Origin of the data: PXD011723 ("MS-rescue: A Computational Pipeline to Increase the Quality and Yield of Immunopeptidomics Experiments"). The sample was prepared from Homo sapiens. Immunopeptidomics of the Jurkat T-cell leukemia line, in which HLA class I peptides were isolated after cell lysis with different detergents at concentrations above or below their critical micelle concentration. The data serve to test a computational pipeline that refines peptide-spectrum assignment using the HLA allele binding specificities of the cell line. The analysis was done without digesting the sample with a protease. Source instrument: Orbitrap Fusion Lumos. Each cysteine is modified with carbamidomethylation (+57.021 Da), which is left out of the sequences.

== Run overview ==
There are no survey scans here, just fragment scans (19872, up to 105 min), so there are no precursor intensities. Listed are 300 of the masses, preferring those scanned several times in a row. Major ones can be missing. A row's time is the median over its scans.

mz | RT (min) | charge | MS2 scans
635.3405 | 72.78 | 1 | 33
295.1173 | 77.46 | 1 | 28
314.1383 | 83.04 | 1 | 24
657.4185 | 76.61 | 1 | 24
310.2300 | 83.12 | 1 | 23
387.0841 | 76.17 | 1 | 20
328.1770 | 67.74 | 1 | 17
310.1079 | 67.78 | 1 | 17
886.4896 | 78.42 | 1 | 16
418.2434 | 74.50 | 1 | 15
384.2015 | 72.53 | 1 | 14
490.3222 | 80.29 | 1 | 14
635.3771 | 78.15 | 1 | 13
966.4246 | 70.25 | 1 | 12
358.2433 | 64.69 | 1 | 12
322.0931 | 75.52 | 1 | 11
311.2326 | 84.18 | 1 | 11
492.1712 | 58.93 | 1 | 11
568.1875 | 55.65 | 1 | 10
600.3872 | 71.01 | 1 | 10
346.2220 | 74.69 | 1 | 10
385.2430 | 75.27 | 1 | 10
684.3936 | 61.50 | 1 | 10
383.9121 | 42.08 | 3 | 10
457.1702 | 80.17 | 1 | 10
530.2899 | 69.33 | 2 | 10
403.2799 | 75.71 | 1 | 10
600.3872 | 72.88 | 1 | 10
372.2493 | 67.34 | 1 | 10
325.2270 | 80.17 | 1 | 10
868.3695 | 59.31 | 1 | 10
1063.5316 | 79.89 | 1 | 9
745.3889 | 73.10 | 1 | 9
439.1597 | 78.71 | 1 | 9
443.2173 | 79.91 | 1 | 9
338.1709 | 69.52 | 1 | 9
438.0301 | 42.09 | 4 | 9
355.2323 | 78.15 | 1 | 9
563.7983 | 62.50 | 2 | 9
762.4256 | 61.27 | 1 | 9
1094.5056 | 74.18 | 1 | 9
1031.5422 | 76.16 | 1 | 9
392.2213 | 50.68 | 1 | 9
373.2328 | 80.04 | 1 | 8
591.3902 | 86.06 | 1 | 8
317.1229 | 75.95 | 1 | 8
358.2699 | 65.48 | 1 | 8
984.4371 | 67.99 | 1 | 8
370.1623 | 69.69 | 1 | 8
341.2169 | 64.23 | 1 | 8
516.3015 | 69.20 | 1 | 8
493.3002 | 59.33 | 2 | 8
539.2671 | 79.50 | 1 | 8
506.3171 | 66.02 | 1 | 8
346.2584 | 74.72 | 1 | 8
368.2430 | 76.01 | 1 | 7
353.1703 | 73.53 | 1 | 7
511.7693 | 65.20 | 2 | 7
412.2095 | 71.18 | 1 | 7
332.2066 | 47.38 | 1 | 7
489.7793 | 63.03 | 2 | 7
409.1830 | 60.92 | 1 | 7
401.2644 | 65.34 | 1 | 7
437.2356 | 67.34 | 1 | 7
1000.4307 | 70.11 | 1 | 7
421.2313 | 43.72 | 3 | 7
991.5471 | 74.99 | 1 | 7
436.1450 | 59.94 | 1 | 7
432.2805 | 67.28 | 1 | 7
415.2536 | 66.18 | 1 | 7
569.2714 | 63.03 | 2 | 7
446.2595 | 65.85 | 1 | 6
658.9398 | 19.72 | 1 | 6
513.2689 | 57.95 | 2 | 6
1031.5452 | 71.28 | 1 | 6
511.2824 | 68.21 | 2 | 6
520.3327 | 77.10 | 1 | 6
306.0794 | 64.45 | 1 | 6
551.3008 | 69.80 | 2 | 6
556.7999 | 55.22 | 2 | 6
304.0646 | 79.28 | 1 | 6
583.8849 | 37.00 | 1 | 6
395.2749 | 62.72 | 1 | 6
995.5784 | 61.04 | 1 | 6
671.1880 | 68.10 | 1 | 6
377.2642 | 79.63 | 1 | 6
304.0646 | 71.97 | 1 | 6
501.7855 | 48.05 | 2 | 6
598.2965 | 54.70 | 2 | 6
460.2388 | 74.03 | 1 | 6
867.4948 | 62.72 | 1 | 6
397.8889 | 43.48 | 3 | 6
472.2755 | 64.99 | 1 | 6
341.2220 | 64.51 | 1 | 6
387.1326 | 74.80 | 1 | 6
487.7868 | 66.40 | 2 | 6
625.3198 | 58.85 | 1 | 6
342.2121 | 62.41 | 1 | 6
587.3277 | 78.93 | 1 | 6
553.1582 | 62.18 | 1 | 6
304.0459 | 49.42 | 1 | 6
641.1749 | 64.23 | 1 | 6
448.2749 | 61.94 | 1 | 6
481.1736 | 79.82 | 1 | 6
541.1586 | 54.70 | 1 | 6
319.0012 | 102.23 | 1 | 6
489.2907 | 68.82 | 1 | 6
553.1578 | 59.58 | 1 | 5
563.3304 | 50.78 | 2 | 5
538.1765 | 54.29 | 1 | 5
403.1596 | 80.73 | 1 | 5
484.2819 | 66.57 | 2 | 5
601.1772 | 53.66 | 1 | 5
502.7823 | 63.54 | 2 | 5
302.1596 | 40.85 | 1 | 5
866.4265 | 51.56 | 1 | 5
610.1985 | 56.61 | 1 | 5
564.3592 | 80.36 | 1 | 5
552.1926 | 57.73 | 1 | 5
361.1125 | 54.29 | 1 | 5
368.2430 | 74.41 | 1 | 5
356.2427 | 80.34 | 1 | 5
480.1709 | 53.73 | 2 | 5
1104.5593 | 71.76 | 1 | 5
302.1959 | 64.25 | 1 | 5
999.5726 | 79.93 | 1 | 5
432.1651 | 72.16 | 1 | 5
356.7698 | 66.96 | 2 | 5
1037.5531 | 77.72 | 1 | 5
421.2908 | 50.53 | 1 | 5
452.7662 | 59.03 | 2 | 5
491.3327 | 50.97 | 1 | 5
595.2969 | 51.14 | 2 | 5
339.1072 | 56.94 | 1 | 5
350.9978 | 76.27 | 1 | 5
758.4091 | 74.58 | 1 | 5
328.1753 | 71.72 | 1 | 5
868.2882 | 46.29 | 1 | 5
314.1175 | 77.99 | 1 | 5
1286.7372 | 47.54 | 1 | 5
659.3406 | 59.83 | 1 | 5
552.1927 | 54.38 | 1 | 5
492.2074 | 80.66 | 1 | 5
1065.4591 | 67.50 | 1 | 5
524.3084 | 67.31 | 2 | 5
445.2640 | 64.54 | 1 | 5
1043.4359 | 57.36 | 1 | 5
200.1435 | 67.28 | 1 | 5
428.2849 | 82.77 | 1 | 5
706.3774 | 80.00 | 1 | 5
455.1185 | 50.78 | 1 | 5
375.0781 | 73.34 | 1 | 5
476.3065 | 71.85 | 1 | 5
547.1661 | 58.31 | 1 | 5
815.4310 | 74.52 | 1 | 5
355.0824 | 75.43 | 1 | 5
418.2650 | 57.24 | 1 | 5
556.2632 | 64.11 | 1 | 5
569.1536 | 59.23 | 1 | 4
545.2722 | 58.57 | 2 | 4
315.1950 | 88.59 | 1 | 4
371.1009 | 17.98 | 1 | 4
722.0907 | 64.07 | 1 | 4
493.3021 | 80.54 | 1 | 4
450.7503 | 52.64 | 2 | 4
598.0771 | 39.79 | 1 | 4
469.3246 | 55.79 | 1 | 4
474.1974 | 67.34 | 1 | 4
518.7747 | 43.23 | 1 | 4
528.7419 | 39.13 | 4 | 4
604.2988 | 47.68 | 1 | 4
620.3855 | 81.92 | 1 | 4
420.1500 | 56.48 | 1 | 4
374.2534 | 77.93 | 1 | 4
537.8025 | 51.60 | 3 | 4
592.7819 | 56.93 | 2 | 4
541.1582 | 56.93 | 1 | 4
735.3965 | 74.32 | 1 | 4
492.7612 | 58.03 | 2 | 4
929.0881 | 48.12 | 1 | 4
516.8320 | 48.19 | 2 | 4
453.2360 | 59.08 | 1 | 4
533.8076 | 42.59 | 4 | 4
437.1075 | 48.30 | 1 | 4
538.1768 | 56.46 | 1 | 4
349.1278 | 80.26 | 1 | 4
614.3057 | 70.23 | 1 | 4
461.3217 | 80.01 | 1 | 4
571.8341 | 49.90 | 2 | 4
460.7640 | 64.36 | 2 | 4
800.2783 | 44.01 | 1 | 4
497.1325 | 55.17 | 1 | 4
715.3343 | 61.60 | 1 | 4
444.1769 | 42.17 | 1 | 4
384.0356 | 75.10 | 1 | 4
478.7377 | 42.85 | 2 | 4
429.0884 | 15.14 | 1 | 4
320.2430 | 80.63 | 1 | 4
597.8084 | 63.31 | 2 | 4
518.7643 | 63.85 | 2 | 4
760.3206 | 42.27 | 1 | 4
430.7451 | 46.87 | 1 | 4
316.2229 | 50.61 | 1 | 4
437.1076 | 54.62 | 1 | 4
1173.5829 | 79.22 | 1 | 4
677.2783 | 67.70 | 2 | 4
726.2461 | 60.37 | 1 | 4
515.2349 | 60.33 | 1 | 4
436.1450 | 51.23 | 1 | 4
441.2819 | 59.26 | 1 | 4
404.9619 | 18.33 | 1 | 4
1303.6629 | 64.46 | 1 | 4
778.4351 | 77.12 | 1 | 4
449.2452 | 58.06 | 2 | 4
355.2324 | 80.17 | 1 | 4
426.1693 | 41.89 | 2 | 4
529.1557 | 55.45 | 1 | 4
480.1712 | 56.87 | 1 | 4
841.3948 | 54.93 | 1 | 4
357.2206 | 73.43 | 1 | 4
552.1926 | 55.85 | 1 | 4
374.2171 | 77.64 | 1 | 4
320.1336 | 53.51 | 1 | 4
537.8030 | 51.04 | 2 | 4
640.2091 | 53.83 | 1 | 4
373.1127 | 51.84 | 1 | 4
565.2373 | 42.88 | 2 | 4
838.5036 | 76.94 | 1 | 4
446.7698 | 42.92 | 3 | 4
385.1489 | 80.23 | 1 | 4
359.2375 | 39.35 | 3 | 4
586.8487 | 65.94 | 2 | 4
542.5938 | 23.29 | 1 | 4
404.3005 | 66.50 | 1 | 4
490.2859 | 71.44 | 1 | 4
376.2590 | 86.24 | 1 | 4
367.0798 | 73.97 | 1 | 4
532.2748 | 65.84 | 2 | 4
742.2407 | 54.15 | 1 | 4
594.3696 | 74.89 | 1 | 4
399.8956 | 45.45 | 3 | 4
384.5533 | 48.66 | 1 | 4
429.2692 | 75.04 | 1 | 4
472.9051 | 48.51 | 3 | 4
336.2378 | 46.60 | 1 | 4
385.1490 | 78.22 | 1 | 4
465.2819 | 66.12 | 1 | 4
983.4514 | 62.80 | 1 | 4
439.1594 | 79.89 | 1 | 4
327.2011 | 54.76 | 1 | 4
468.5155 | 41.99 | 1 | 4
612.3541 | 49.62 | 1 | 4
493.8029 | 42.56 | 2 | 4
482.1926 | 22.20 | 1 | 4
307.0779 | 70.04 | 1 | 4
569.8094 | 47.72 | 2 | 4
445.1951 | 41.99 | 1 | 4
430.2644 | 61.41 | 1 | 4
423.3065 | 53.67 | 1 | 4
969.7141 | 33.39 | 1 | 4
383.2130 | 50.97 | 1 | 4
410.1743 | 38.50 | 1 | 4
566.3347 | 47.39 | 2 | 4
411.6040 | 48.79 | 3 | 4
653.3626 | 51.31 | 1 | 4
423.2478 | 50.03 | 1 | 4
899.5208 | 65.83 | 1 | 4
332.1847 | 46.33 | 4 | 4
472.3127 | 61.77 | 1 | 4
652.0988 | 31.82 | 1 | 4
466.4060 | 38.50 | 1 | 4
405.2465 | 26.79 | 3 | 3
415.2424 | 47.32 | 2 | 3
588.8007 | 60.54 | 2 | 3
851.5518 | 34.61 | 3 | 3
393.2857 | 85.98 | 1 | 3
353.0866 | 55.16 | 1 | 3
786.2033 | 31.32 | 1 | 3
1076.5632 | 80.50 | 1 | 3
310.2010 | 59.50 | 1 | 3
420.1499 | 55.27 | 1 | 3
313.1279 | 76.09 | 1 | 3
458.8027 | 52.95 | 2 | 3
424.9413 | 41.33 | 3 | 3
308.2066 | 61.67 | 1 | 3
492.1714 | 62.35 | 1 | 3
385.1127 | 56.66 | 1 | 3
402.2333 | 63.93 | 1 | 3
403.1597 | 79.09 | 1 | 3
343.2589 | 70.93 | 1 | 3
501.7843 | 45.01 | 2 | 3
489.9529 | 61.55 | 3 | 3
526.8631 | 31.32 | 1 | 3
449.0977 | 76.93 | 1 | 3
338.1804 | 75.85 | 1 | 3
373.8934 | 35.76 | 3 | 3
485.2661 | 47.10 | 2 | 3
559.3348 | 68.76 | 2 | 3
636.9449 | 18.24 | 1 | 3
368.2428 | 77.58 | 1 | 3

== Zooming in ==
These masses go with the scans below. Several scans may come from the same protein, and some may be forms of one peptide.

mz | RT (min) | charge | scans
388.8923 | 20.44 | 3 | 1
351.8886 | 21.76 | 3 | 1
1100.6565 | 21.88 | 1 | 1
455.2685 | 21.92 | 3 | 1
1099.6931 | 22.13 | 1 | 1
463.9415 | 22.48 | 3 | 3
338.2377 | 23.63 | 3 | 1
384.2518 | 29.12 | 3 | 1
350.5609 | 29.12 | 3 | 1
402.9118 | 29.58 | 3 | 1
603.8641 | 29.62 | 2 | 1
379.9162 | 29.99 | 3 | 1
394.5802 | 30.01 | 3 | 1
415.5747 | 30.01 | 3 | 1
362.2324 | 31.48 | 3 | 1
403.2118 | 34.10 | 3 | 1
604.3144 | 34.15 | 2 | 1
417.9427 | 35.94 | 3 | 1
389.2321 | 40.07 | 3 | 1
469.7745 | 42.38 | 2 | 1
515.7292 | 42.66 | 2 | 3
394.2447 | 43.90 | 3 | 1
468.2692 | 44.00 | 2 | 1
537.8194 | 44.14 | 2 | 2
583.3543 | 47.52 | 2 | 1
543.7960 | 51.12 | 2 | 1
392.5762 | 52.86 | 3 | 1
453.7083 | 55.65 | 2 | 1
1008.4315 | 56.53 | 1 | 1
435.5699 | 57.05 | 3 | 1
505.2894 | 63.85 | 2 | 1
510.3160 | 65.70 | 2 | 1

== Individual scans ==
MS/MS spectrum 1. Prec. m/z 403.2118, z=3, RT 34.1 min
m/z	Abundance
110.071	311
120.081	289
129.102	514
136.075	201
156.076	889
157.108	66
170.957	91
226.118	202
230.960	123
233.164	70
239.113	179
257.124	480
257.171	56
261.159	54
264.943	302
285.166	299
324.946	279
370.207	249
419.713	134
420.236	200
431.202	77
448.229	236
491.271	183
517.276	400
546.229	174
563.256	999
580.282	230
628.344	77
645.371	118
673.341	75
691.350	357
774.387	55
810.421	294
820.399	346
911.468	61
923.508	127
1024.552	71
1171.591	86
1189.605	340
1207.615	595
Likeliest peptide: RQYDKFLTH
Estimated probability: 99%
Source protein: F-box only protein 33 (FBXO33, Q7Z6M2)
Matched peaks: 110.071: imm. H; 120.081: imm. F; 136.075: imm. Y; 156.076: y1; 233.164: internal FL-CO; 239.113: y2-H2O; 257.124: y2; 257.171: a2; 261.159: internal FL; 285.166: b2; 370.207: y3; 419.713: b6^2; 420.236: a3; 431.202: b3-NH3; 448.229: b3; 517.276: y4; 546.229: b4-NH3; 563.256: b4; 628.344: y5-NH3; 645.371: y5; 673.341: b5-H2O; 691.350: b5; 1207.615: p

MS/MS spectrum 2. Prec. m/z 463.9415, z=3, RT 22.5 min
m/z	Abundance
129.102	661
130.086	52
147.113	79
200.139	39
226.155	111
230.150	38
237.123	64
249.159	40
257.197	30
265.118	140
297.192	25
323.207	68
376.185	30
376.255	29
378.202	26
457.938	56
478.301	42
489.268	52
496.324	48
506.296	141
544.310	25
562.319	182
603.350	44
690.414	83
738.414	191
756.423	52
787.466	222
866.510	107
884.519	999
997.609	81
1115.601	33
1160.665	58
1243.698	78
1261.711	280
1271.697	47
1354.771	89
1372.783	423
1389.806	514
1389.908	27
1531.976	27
Likeliest peptide: KTYIPPKGETKK
Estimated probability: 99%
Source protein: High mobility group protein B1 (HMGB1, P09429) (or a close relative)
Matched peaks: 129.102: y1-H2O; 130.086: y1-NH3; 147.113: y1; 226.155: internal PK; 230.150: b2; 237.123: internal TY-CO; 257.197: y2-H2O; 265.118: internal TY; 323.207: internal PPK; 376.185: b3-NH3; 376.255: y3; 378.202: internal TYI; 457.938: p-H2O^3; 478.301: a4; 489.268: b4-NH3; 506.296: b4; 544.310: y5-H2O; 562.319: y5; 603.350: b5; 690.414: y6; 787.466: y7; 866.510: y8-H2O; 884.519: y8; 997.609: y9; 1115.601: b10; 1160.665: y10; 1243.698: b11; 1261.711: y11; 1389.806: p

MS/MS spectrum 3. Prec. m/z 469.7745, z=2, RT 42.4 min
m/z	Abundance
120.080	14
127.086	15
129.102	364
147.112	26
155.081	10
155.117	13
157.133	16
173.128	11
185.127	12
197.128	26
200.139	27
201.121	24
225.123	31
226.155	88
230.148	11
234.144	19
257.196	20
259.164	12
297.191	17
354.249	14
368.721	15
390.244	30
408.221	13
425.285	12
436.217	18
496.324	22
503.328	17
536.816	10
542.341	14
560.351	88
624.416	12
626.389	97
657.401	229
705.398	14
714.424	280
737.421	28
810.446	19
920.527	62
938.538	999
Likeliest peptide: [-17.0265]-QLGPGLRSK
Estimated probability: 99%
Source protein: Mitochondrial import receptor subunit TOM40 homolog (TOMM40, O96008)
Matched peaks: 129.102: y1-H2O; 147.112: y1; 197.128: a2; 225.123: b2; 234.144: y2; 390.244: y3; 408.221: a5; 436.217: b5; 503.328: y4; 542.341: y5-H2O; 560.351: y5; 657.401: y6; 705.398: b7; 714.424: y7; 938.538: p

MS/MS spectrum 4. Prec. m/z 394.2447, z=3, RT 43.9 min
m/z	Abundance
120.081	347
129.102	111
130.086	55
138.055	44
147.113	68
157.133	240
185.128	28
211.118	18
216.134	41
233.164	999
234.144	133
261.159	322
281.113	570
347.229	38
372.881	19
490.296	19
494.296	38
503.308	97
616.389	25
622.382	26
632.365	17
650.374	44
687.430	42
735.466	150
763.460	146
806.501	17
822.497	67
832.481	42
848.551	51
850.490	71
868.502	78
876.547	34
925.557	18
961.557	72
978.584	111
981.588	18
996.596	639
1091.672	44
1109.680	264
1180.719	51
Likeliest peptide: AIARFKFLSK
Estimated probability: 99%
Source protein: Phospholipid-transporting ATPase IF (ATP11B, Q9Y2G3)
Matched peaks: 120.081: imm. F; 129.102: y1-H2O; 130.086: y1-NH3; 147.113: y1; 157.133: a2; 185.128: b2; 216.134: y2-H2O; 233.164: internal FL-CO; 234.144: y2; 261.159: internal FL; 347.229: y3; 494.296: y4; 503.308: internal ARFK; 687.430: b6; 925.557: y7; 978.584: y8-H2O; 996.596: y8; 1091.672: y9-H2O; 1109.680: y9; 1180.719: p

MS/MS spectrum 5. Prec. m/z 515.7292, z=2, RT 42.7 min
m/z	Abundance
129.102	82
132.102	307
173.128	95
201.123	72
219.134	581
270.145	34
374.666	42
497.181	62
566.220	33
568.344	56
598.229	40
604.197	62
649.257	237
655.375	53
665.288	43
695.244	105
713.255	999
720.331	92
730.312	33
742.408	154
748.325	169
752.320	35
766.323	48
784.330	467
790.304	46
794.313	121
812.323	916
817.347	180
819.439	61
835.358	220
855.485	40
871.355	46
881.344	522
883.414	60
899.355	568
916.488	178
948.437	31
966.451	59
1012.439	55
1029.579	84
Likeliest peptide: M[+15.9949]PDHTDVSL
Estimated probability: 99%
Source protein: AMSH-like protease (STAMBPL1, Q96FJ0)
Matched peaks: 132.102: y1; 201.123: y2-H2O; 219.134: y2; 497.181: b4; 566.220: internal PDHTD; 598.229: b5; 649.257: b6-CH4SO; 665.288: internal PDHTDV; 695.244: b6-H2O; 713.255: b6; 748.325: b7-CH4SO; 784.330: a7; 794.313: b7-H2O; 812.323: b7; 835.358: b8-CH4SO; 871.355: a8; 881.344: b8-H2O; 883.414: y8; 899.355: b8

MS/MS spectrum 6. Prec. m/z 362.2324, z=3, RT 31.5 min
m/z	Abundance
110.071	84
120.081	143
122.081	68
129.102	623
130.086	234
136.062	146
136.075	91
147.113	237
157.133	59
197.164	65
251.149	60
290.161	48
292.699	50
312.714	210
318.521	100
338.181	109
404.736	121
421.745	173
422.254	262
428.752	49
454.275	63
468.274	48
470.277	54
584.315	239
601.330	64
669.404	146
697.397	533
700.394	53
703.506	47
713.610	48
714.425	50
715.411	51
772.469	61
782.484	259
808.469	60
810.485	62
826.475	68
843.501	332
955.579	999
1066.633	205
Likeliest peptide: KLAERLNIK
Estimated probability: 90%
Source protein: DNA-directed RNA polymerase II subunit GRINL1A (POLR2M, P0CAP2)
Matched peaks: 129.102: y1-H2O; 130.086: y1-NH3; 147.113: y1; 404.736: b7-NH3^2; 422.254: y7^2; 470.277: y8-NH3^2; 772.469: y6; 808.469: b7-NH3; 826.475: y7-NH3; 843.501: y7

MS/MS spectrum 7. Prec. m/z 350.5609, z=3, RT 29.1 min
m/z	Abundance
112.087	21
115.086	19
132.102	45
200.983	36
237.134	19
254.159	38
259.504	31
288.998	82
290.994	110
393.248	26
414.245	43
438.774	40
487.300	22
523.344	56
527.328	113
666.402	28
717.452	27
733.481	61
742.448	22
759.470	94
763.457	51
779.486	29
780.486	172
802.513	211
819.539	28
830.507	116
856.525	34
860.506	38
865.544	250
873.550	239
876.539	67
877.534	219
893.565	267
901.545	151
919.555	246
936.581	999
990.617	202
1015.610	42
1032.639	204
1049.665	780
Likeliest peptide: RPLRPRAAL
Estimated probability: 99%
Source protein: Alpha-L-iduronidase (IDUA, P35475)
Matched peaks: 112.087: imm. R-NH3; 132.102: y1; 237.134: b2-NH3; 254.159: b2; 438.774: y8-NH3^2; 523.344: b4; 527.328: y5; 666.402: y6-NH3; 759.470: b6-NH3; 779.486: y7-NH3; 830.507: b7-NH3; 876.539: y8-NH3; 893.565: y8; 901.545: b8-NH3; 1049.665: p

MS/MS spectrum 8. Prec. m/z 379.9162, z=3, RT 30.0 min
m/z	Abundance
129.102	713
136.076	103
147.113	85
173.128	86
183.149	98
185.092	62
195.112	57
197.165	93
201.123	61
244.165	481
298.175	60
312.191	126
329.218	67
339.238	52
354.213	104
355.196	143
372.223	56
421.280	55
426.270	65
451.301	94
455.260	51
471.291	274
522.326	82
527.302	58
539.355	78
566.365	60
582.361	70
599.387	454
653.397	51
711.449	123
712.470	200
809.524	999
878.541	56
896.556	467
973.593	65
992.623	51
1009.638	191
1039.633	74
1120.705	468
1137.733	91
Likeliest peptide: KLSPLKVQPK
Estimated probability: 99%
Source protein: Iron-responsive element-binding protein 2 (IREB2, P48200)
Matched peaks: 129.102: y1-H2O; 147.113: y1; 173.128: internal LS-CO; 185.092: internal SP; 201.123: internal LS; 244.165: y2; 298.175: internal LSP; 312.191: b3-NH3; 329.218: b3; 339.238: internal PLK; 354.213: y3-H2O; 355.196: y3-NH3; 372.223: y3; 426.270: b4; 471.291: y4; 522.326: b5-NH3; 539.355: b5; 566.365: internal PLKVQ; 582.361: y5-NH3; 599.387: y5; 712.470: y6; 809.524: y7; 878.541: y8-H2O; 896.556: y8; 1009.638: y9; 1137.733: p

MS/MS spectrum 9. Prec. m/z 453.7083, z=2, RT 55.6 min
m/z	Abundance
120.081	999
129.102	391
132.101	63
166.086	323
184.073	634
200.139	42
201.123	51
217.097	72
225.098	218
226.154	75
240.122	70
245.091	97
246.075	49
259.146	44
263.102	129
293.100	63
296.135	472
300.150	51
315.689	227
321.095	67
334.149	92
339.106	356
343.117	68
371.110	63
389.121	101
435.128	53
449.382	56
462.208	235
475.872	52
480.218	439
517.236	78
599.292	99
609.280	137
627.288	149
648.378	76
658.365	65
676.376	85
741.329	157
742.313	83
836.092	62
Likeliest peptide: SHAPSFNF
Estimated probability: 95%
Source protein: F-box only protein 30 (FBXO30, Q8TB52)
Matched peaks: 120.081: imm. F; 166.086: y1; 225.098: b2; 263.102: y2-NH3; 296.135: b3; 462.208: b5-H2O; 480.218: b5; 599.292: a6; 609.280: b6-H2O; 627.288: b6; 741.329: b7

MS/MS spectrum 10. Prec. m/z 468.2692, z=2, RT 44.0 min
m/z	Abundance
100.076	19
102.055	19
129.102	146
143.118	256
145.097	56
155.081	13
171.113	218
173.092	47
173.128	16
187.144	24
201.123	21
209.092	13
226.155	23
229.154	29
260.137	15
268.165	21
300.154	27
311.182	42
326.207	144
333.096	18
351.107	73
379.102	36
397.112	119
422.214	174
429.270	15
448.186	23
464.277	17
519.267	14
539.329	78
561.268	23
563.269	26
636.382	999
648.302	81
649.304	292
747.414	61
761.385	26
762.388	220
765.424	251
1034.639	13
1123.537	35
Likeliest peptide: AVEPGRPPL
Estimated probability: 99%
Source protein: E3 ubiquitin-protein ligase RNF187 (RNF187, Q5TA31)
Matched peaks: 102.055: imm. E; 143.118: a2; 155.081: internal PG; 171.113: b2; 229.154: y2; 300.154: b3; 311.182: internal PGR; 326.207: y3; 539.329: y5; 636.382: y6; 747.414: y7-H2O; 765.424: y7

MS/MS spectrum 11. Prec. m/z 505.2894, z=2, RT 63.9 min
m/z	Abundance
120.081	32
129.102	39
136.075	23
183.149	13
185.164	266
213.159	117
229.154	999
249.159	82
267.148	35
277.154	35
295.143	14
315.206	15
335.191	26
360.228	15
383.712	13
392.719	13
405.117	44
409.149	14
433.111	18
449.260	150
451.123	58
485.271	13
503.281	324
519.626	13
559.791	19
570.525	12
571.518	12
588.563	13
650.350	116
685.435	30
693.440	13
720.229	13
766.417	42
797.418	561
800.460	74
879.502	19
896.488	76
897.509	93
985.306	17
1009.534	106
Likeliest peptide: IVFFPATSK
Estimated probability: 99%
Source protein: Brefeldin A-inhibited guanine nucleotide-exchange protein 1 (ARFGEF1, Q9Y6D6)
Matched peaks: 120.081: imm. F; 129.102: y1-H2O; 185.164: a2; 213.159: b2; 267.148: internal FF-CO; 295.143: internal FF; 335.191: y3; 360.228: b3; 485.271: y5-H2O; 503.281: y5; 650.350: y6; 797.418: y7; 896.488: y8

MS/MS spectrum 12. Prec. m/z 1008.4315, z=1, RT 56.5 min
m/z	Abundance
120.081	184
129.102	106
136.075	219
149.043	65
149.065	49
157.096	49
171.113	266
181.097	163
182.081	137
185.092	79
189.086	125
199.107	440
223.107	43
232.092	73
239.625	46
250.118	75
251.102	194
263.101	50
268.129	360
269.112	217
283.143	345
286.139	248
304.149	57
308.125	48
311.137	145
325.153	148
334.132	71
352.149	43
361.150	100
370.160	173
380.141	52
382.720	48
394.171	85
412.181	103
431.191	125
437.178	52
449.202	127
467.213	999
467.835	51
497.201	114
Likeliest peptide: FYSGSPTSY
Estimated probability: 99%
Source protein: Ribonucleoprotein PTB-binding 1 (RAVER1, Q8IY67)
Matched peaks: 120.081: imm. F; 136.075: imm. Y; 157.096: internal SP-CO; 171.113: internal PT-CO; 181.097: internal PT-H2O; 182.081: y1; 185.092: internal SP; 189.086: internal TS; 199.107: internal PT; 232.092: internal SGS; 251.102: y2-H2O; 268.129: internal SPT-H2O; 269.112: y2; 283.143: a2; 286.139: internal SPT; 308.125: internal YSG; 311.137: b2; 352.149: y3-H2O; 370.160: y3; 437.178: b4-H2O; 449.202: y4-H2O; 467.213: y4

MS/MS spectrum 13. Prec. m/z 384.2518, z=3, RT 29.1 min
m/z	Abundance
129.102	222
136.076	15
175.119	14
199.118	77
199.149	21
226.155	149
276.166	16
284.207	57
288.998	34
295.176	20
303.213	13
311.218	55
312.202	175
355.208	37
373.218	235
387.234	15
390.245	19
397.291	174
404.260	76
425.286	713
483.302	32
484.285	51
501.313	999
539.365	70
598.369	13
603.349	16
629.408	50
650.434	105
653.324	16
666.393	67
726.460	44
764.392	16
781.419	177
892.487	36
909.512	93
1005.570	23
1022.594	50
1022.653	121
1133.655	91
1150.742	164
Likeliest peptide: unknown
Part of the spectrum fits: KLKDYLRSK, 3+, precursor 384.24. Ions: 390.245: y3; 666.393: y5; 781.419: y6; 909.512: y7; 1022.594: y8

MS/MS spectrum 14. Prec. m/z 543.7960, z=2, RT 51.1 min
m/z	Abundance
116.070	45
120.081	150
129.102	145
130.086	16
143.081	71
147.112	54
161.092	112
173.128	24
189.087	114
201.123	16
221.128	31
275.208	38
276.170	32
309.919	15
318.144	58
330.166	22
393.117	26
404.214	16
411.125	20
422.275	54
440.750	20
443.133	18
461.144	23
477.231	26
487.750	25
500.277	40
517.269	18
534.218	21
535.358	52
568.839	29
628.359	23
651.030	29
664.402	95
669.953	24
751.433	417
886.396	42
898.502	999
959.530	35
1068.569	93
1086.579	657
Likeliest peptide: STFSEIFKK
Estimated probability: 99%
Source protein: Transketolase (TKT, P29401)
Matched peaks: 120.081: imm. F; 129.102: y1-H2O; 130.086: y1-NH3; 147.112: y1; 161.092: a2; 189.087: b2; 275.208: y2; 276.170: internal FK; 318.144: b3-H2O; 330.166: internal SEI; 422.275: y3; 440.750: y7-H2O^2; 477.231: internal FSEI; 500.277: y8^2; 534.218: b5-H2O; 535.358: y4; 664.402: y5; 751.433: y6; 898.502: y7; 1086.579: p

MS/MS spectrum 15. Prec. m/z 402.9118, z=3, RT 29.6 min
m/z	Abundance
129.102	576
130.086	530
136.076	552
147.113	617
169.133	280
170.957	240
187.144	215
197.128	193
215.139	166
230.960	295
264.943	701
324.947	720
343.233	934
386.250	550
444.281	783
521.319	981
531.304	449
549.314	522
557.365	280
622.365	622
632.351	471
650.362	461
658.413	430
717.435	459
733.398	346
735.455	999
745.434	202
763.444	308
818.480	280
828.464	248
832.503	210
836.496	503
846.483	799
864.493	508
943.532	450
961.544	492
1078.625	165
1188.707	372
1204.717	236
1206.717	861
Likeliest peptide: RTKYTITPVK
Estimated probability: 99%
Source protein: Large ribosomal subunit protein uL2m (MRPL2, Q5T653)
Matched peaks: 129.102: y1-H2O; 130.086: y1-NH3; 136.076: imm. Y; 147.113: y1; 169.133: internal PV-CO; 187.144: internal TI-CO; 197.128: internal PV; 215.139: internal TI; 343.233: y3; 386.250: b3; 444.281: y4; 521.319: a4; 531.304: b4-H2O; 549.314: b4; 557.365: y5; 622.365: a5; 632.351: b5-H2O; 650.362: b5; 658.413: y6; 735.455: a6; 745.434: b6-H2O; 763.444: b6; 836.496: a7; 846.483: b7-H2O; 864.493: b7; 943.532: b8-H2O; 961.544: b8; 1206.717: p

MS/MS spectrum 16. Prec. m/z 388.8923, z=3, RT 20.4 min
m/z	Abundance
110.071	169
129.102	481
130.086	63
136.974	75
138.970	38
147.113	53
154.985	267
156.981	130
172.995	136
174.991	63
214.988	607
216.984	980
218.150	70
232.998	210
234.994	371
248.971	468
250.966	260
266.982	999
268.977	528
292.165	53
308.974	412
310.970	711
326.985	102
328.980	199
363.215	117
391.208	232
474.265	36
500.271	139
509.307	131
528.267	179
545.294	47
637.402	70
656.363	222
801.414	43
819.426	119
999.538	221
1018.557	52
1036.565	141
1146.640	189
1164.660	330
Likeliest peptide: RAYHKYKAK
Estimated probability: 99%
Source protein: Large ribosomal subunit protein uL2 (RPL8, P62917)
Matched peaks: 110.071: imm. H; 129.102: y1-H2O; 130.086: y1-NH3; 147.113: y1; 218.150: y2; 363.215: a3; 391.208: b3; 474.265: b7^2; 500.271: a4; 509.307: y4; 528.267: b4; 637.402: y5; 656.363: b5; 801.414: b6-H2O; 819.426: b6; 1018.557: b8; 1164.660: p

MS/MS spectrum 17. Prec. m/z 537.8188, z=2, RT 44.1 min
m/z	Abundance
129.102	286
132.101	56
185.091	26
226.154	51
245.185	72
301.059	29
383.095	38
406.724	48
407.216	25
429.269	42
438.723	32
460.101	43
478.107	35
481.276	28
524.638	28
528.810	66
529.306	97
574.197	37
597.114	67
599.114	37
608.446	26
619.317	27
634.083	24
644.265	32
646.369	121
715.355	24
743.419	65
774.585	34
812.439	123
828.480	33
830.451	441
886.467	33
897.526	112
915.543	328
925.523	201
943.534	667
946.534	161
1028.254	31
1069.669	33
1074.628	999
Likeliest peptide: KPRTYPSLL
Estimated probability: 99%
Source protein: Cytoskeleton-associated protein 2-like (CKAP2L, Q8IYA6)
Matched peaks: 132.101: y1; 185.091: internal PS; 226.154: b2; 245.185: y2; 406.724: b7-H2O^2; 407.216: b7-NH3^2; 429.269: y4; 528.810: p-H2O^2; 529.306: p-NH3^2; 646.369: b5; 743.419: b6; 812.439: b7-H2O; 830.451: b7; 915.543: a8; 925.523: b8-H2O; 943.534: b8; 946.534: y8; 1074.628: p

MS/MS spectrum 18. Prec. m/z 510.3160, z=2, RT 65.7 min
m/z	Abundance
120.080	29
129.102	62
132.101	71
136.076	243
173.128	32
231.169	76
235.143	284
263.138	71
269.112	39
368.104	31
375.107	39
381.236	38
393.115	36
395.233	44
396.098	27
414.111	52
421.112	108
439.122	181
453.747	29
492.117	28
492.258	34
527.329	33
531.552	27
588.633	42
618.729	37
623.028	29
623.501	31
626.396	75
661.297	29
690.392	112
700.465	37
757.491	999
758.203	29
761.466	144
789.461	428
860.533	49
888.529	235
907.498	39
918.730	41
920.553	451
Likeliest peptide: VYGTRLVVL
Estimated probability: 99%
Source protein: Cleavage and polyadenylation specificity factor subunit 1 (CPSF1, Q10570)
Matched peaks: 132.101: y1; 136.076: imm. Y; 231.169: y2; 235.143: a2; 263.138: b2; 395.233: b7^2; 690.392: b6; 700.465: y6; 757.491: y7; 761.466: a7; 789.461: b7; 860.533: a8; 888.529: b8; 920.553: y8

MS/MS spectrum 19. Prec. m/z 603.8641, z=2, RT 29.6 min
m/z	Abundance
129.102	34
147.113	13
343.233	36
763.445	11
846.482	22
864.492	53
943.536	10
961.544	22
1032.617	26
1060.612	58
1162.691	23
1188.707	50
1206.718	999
Same neutral mass as scan 15, in a different charge state and at about the same time. Shared peaks include scan 15's b6, b7, b8, y1 and y3.
Likeliest peptide: RTKYTITPVK
Estimated probability: 90%
Source protein: Large ribosomal subunit protein uL2m (MRPL2, Q5T653)
Matched peaks: 129.102: y1-H2O; 147.113: y1; 343.233: y3; 763.445: b6; 846.482: b7-H2O; 864.492: b7; 943.536: b8-H2O; 961.544: b8; 1032.617: a9; 1060.612: b9; 1206.718: p

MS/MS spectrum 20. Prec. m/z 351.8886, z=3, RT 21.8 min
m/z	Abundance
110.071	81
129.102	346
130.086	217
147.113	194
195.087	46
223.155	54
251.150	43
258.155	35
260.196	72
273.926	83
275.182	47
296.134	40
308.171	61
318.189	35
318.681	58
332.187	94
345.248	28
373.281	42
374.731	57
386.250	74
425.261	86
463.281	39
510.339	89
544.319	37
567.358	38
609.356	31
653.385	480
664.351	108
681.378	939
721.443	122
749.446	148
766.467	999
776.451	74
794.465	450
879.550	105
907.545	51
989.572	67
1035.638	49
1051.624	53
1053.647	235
Likeliest peptide: RTKTGHILK
Estimated probability: 99%
Source protein: Coiled-coil domain-containing protein 66 (CCDC66, A2RUB6)
Matched peaks: 110.071: imm. H; 129.102: y1-H2O; 130.086: y1-NH3; 147.113: y1; 195.087: internal GH; 223.155: internal HI-CO; 251.150: internal HI; 258.155: b2; 260.196: y2; 296.134: internal TGH; 308.171: internal GHI; 332.187: b6-H2O^2; 373.281: y3; 386.250: b3; 510.339: y4; 544.319: b5; 567.358: y5; 653.385: a6; 664.351: b6-NH3; 681.378: b6; 766.467: a7; 776.451: b7-H2O; 794.465: b7; 879.550: a8; 907.545: b8; 1053.647: p

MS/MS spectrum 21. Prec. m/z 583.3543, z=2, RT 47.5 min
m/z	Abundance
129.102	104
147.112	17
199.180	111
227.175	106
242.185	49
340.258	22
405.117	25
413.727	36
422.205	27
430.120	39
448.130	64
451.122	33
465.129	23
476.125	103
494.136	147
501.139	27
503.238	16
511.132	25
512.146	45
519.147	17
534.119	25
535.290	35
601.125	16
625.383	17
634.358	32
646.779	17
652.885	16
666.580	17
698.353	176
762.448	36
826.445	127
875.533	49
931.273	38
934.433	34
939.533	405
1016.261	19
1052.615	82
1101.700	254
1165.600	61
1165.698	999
Likeliest peptide: IILKYIGM[+15.9949]AK
Estimated probability: 99%
Source protein: ADP-ribosylation factor-like protein 6-interacting protein 1 (ARL6IP1, Q15041)
Matched peaks: 129.102: y1-H2O; 147.112: y1; 199.180: a2; 227.175: b2; 340.258: b3; 413.727: y7^2; 422.205: y4; 535.290: y5; 634.358: y6-CH4SO; 698.353: y6; 762.448: y7-CH4SO; 826.445: y7; 875.533: y8-CH4SO; 939.533: y8; 1052.615: y9; 1165.698: p

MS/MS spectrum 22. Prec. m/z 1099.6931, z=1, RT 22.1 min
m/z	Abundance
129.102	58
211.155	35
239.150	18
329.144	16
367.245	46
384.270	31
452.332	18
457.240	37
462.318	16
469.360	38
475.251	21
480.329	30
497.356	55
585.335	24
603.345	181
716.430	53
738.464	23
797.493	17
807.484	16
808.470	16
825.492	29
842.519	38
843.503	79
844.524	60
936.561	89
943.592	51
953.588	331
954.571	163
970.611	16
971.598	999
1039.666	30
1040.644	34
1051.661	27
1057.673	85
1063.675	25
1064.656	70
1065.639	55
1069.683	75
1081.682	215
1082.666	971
Likeliest peptide: RVKLPSGSKK
Estimated probability: 99%
Source protein: Large ribosomal subunit protein uL2 (RPL8, P62917)
Matched peaks: 129.102: y1-H2O; 329.144: internal PSGS; 384.270: b3; 457.240: internal PSGSK; 469.360: a4; 497.356: b4; 585.335: y6-H2O; 603.345: y6; 716.430: y7; 738.464: b7; 797.493: a8; 807.484: b8-H2O; 808.470: b8-NH3; 825.492: b8; 844.524: y8; 936.561: b9-NH3; 943.592: y9; 953.588: b9; 1081.682: p-H2O; 1082.666: p-NH3

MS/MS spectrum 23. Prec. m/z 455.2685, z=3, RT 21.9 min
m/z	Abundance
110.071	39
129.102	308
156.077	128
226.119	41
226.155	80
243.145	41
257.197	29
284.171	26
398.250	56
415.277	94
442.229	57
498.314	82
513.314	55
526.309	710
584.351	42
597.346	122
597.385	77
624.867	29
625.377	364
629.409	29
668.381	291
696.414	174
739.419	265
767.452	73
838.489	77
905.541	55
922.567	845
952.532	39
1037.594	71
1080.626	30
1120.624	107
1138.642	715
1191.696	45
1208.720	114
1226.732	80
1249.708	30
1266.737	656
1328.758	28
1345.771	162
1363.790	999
Likeliest peptide: PKTDHRLGKVGR
Estimated probability: 90%
Source protein: RNA transcription, translation and transport factor protein (RTRAF, Q9Y224)
Matched peaks: 110.071: imm. H; 226.155: b2; 442.229: b4; 624.867: y11-H2O^2; 629.409: y6; 905.541: y8-NH3; 922.567: y8; 1037.594: y9; 1120.624: y10-H2O; 1138.642: y10; 1249.708: y11-NH3; 1266.737: y11; 1363.790: p
Probable co-eluting peptide: RIAGQVAAANKKH, 3+, precursor 455.27. Ions: 156.077: y1; 284.171: y2; 398.250: b4; 526.309: b5; 597.346: y5; 625.377: b6; 668.381: y6; 696.414: b7; 739.419: y7; 767.452: b8; 838.489: b9; 952.532: b10; 1080.626: b11; 1208.720: b12

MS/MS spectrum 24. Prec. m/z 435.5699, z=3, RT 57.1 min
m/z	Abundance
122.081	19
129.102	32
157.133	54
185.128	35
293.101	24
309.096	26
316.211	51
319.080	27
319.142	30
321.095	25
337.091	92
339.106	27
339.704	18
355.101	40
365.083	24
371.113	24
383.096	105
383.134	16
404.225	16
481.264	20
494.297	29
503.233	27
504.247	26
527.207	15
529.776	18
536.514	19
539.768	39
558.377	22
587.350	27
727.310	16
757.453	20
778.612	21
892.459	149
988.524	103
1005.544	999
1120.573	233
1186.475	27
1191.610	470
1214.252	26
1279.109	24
Likeliest peptide: LADPTERFRSL
Estimated probability: 99%
Source protein: E3 ubiquitin-protein ligase RNF187 (RNF187, Q5TA31)
Matched peaks: 157.133: a2; 185.128: b2; 339.704: y5^2; 404.225: y6^2; 988.524: y8-NH3; 1005.544: y8; 1120.573: y9; 1191.610: y10

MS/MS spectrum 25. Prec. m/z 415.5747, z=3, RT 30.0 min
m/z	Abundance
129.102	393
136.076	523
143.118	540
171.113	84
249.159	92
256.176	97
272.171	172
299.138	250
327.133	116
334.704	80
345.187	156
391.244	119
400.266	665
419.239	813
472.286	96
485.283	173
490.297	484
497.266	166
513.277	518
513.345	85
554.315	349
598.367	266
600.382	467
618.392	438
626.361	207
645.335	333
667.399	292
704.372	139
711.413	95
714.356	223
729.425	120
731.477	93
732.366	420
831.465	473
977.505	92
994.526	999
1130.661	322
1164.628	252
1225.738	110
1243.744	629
Likeliest peptide: RVYPESIPRK
Estimated probability: 99%
Source protein: RPA-related protein RADX (RADX, Q6NSI4)
Matched peaks: 129.102: y1-H2O; 136.076: imm. Y; 256.176: b2; 391.244: a3; 400.266: y3; 419.239: b3; 513.345: y4; 600.382: y5; 645.335: b5; 704.372: a6; 711.413: y6-H2O; 714.356: b6-H2O; 729.425: y6; 732.366: b6

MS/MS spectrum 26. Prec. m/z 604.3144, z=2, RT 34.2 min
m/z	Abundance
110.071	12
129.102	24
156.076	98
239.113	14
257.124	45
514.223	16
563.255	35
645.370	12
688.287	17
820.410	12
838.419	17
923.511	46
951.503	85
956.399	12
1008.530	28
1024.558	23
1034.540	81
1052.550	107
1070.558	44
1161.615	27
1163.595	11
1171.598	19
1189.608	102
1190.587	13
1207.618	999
Same neutral mass as scan 1, at another charge and at about the same time. Recurring here: that scan's b4, y1, y2 and y5.
Likeliest peptide: RQYDKFLTH
Estimated probability: 99%
Source protein: F-box only protein 33 (FBXO33, Q7Z6M2)
Matched peaks: 110.071: imm. H; 156.076: y1; 239.113: y2-H2O; 257.124: y2; 563.255: b4; 645.370: y5; 820.410: b6-H2O; 838.419: b6; 923.511: a7; 951.503: b7; 1024.558: a8; 1034.540: b8-H2O; 1052.550: b8; 1207.618: p

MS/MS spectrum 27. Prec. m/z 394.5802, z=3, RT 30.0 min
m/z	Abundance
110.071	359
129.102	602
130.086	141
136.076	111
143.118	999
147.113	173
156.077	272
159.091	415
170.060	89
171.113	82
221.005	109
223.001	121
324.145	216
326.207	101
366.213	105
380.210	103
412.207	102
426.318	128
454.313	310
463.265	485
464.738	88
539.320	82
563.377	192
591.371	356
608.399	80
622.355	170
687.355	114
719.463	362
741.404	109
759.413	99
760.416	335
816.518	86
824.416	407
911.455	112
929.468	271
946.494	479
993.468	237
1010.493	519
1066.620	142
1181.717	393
Likeliest peptide: RLALHKPPLH
Estimated probability: 99%
Source protein: Cleavage and polyadenylation specificity factor subunit 1 (CPSF1, Q10570)
Matched peaks: 110.071: imm. H; 156.077: y1; 366.213: y3; 426.318: a4; 454.313: b4; 463.265: y4; 563.377: a5; 591.371: b5; 719.463: b6; 816.518: b7; 1181.717: p

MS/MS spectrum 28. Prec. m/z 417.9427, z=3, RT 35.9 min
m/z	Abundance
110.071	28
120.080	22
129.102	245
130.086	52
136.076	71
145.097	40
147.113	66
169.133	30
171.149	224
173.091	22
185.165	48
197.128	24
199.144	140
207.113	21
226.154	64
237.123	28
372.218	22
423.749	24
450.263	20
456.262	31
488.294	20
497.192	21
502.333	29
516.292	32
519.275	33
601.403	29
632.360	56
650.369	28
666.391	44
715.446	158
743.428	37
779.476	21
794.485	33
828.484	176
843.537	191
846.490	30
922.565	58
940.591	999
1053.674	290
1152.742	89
Likeliest peptide: VVLPKNVNLKK
Estimated probability: 99%
Source protein: SWI/SNF complex subunit SMARCC1 (SMARCC1, Q92922)
Matched peaks: 129.102: y1-H2O; 130.086: y1-NH3; 147.113: y1; 171.149: a2; 199.144: b2; 226.154: internal PK; 502.333: y4; 601.403: y5; 666.391: internal PKNVNL; 715.446: y6; 843.537: y7; 940.591: y8; 1053.674: y9; 1152.742: y10

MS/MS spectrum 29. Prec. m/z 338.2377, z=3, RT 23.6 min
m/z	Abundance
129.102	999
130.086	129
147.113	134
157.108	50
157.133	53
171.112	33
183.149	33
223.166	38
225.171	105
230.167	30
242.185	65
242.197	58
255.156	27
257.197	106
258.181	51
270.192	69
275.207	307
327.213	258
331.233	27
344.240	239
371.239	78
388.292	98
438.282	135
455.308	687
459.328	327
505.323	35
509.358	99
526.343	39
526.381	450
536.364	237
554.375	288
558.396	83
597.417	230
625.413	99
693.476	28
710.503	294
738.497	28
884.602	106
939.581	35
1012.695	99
Likeliest peptide: RIGKVAIKK
Estimated probability: 99%
Source protein: Ras GTPase-activating protein 2 (RASA2, Q15283)
Matched peaks: 129.102: y1-H2O; 130.086: y1-NH3; 147.113: y1; 171.112: internal IG; 230.167: y4^2; 242.185: internal IK; 242.197: a2; 257.197: y2-H2O; 258.181: y2-NH3; 270.192: b2; 275.207: y2; 327.213: b3; 388.292: y3; 438.282: b4-NH3; 455.308: b4; 459.328: y4; 526.381: a5; 536.364: b5-H2O; 554.375: b5; 558.396: y5; 597.417: a6; 625.413: b6; 710.503: a7; 738.497: b7; 1012.695: p

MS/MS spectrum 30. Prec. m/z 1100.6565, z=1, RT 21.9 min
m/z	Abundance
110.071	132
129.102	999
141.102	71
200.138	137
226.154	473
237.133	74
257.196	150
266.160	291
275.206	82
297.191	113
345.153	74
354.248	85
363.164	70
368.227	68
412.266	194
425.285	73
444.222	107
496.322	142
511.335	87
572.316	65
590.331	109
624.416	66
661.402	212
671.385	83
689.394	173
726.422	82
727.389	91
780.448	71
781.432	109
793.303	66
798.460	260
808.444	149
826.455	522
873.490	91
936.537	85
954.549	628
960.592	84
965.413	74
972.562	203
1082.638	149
Likeliest peptide: KVFGGTVHKK
Estimated probability: 99%
Source protein: GMP synthase [glutamine-hydrolyzing] (GMPS, P49915)
Matched peaks: 110.071: imm. H; 129.102: y1-H2O; 237.133: internal VH; 257.196: y2-H2O; 266.160: internal HK; 275.206: y2; 363.164: internal FGGT; 412.266: y3; 511.335: y4; 572.316: b6-H2O; 590.331: b6; 661.402: a7; 671.385: b7-H2O; 689.394: b7; 726.422: y7; 798.460: a8; 808.444: b8-H2O; 826.455: b8; 873.490: y8; 936.537: b9-H2O; 954.549: b9; 972.562: y9; 1082.638: p-H2O

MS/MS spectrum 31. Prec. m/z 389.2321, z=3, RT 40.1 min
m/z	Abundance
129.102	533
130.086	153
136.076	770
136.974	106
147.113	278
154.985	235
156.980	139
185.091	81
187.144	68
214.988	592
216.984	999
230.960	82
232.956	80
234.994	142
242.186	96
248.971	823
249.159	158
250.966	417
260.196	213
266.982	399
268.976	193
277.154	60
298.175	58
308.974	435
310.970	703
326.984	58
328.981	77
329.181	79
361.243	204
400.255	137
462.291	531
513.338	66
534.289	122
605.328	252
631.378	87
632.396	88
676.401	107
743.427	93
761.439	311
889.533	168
Likeliest peptide: YLKEAVTTLK
Estimated probability: 99%
Source protein: Leucine-rich PPR motif-containing protein, mitochondrial (LRPPRC, P42704)
Matched peaks: 129.102: y1-H2O; 130.086: y1-NH3; 136.076: imm. Y; 147.113: y1; 242.186: y2-H2O; 249.159: a2; 260.196: y2; 277.154: b2; 329.181: internal KEA; 361.243: y3; 462.291: y4; 534.289: b4; 605.328: b5; 632.396: y6; 743.427: y7-H2O; 761.439: y7; 889.533: y8

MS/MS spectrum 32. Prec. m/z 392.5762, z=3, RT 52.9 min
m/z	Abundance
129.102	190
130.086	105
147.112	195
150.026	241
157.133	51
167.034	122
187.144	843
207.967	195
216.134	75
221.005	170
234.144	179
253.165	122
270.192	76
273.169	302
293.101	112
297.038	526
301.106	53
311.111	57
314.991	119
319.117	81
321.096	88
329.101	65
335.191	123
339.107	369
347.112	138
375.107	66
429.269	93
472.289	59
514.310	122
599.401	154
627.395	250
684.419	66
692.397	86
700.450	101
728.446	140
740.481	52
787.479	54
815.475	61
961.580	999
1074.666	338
Likeliest peptide: TLLRPFITSK
Estimated probability: 99%
Source protein: Phospholipase ABHD3 (ABHD3, Q8WU67)
Matched peaks: 129.102: y1-H2O; 130.086: y1-NH3; 147.112: y1; 187.144: a2; 216.134: y2-H2O; 234.144: y2; 270.192: internal LR; 335.191: y3; 472.289: y8-H2O^2; 514.310: internal LRPF; 692.397: y6; 700.450: a6; 728.446: b6; 961.580: y8; 1074.666: y9

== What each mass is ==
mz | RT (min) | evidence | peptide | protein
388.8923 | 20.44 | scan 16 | RAYHKYKAK | RPL8
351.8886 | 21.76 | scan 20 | RTKTGHILK | CCDC66
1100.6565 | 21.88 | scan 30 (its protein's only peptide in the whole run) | KVFGGTVHKK | GMPS (rests on one peptide)
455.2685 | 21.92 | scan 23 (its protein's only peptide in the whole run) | PKTDHRLGKVGR | RTRAF (rests on one peptide)
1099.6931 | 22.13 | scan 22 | RVKLPSGSKK | RPL8
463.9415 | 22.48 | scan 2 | KTYIPPKGETKK | HMGB1 (or a close relative)
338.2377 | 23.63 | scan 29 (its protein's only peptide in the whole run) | RIGKVAIKK | RASA2 (rests on one peptide)
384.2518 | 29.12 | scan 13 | not assigned | -
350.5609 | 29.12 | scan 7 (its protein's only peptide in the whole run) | RPLRPRAAL | IDUA (rests on one peptide)
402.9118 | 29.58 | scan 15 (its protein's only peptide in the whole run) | RTKYTITPVK | MRPL2 (rests on one peptide)
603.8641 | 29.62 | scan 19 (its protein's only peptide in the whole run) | RTKYTITPVK | MRPL2 (rests on one peptide)
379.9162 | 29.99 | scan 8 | KLSPLKVQPK | IREB2
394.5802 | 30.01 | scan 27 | RLALHKPPLH | CPSF1
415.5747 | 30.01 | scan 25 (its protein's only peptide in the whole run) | RVYPESIPRK | RADX (rests on one peptide)
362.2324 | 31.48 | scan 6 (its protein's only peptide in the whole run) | KLAERLNIK | POLR2M (rests on one peptide)
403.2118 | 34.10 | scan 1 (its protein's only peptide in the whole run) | RQYDKFLTH | FBXO33 (rests on one peptide)
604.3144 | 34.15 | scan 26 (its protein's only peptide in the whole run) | RQYDKFLTH | FBXO33 (rests on one peptide)
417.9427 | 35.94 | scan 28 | VVLPKNVNLKK | SMARCC1
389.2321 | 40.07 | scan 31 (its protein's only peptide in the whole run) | YLKEAVTTLK | LRPPRC (rests on one peptide)
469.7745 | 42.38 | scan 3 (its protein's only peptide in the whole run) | [-17.0265]-QLGPGLRSK | TOMM40 (rests on one peptide)
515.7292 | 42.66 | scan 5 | M[+15.9949]PDHTDVSL | STAMBPL1
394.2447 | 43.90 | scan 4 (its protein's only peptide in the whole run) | AIARFKFLSK | ATP11B (rests on one peptide)
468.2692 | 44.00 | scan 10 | AVEPGRPPL | RNF187
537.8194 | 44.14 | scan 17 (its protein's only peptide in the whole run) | KPRTYPSLL | CKAP2L (rests on one peptide)
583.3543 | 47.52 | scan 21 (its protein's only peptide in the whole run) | IILKYIGM[+15.9949]AK | ARL6IP1 (rests on one peptide)
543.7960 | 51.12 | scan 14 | STFSEIFKK | TKT
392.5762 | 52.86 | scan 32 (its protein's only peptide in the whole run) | TLLRPFITSK | ABHD3 (rests on one peptide)
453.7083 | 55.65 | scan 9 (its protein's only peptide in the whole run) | SHAPSFNF | FBXO30 (rests on one peptide)
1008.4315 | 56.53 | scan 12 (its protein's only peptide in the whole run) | FYSGSPTSY | RAVER1 (rests on one peptide)
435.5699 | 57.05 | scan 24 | LADPTERFRSL | RNF187
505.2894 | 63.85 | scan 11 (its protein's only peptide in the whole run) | IVFFPATSK | ARFGEF1 (rests on one peptide)
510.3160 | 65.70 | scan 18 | VYGTRLVVL | CPSF1

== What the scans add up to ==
- Scans 10 and 24: 2 peptides of E3 ubiquitin-protein ligase RNF187 (RNF187, Q5TA31). These scans cover residues 60-68 and 204-214 of its 235 residues.
- Scans 16 and 22: 2 peptides of Large ribosomal subunit protein uL2 (RPL8, P62917). These scans cover residues 147-156 and 184-192 of its 257 residues.
- Scans 18 and 27: 2 peptides of Cleavage and polyadenylation specificity factor subunit 1 (CPSF1, Q10570). These scans cover residues 154-162 and 681-690 of its 1443 residues.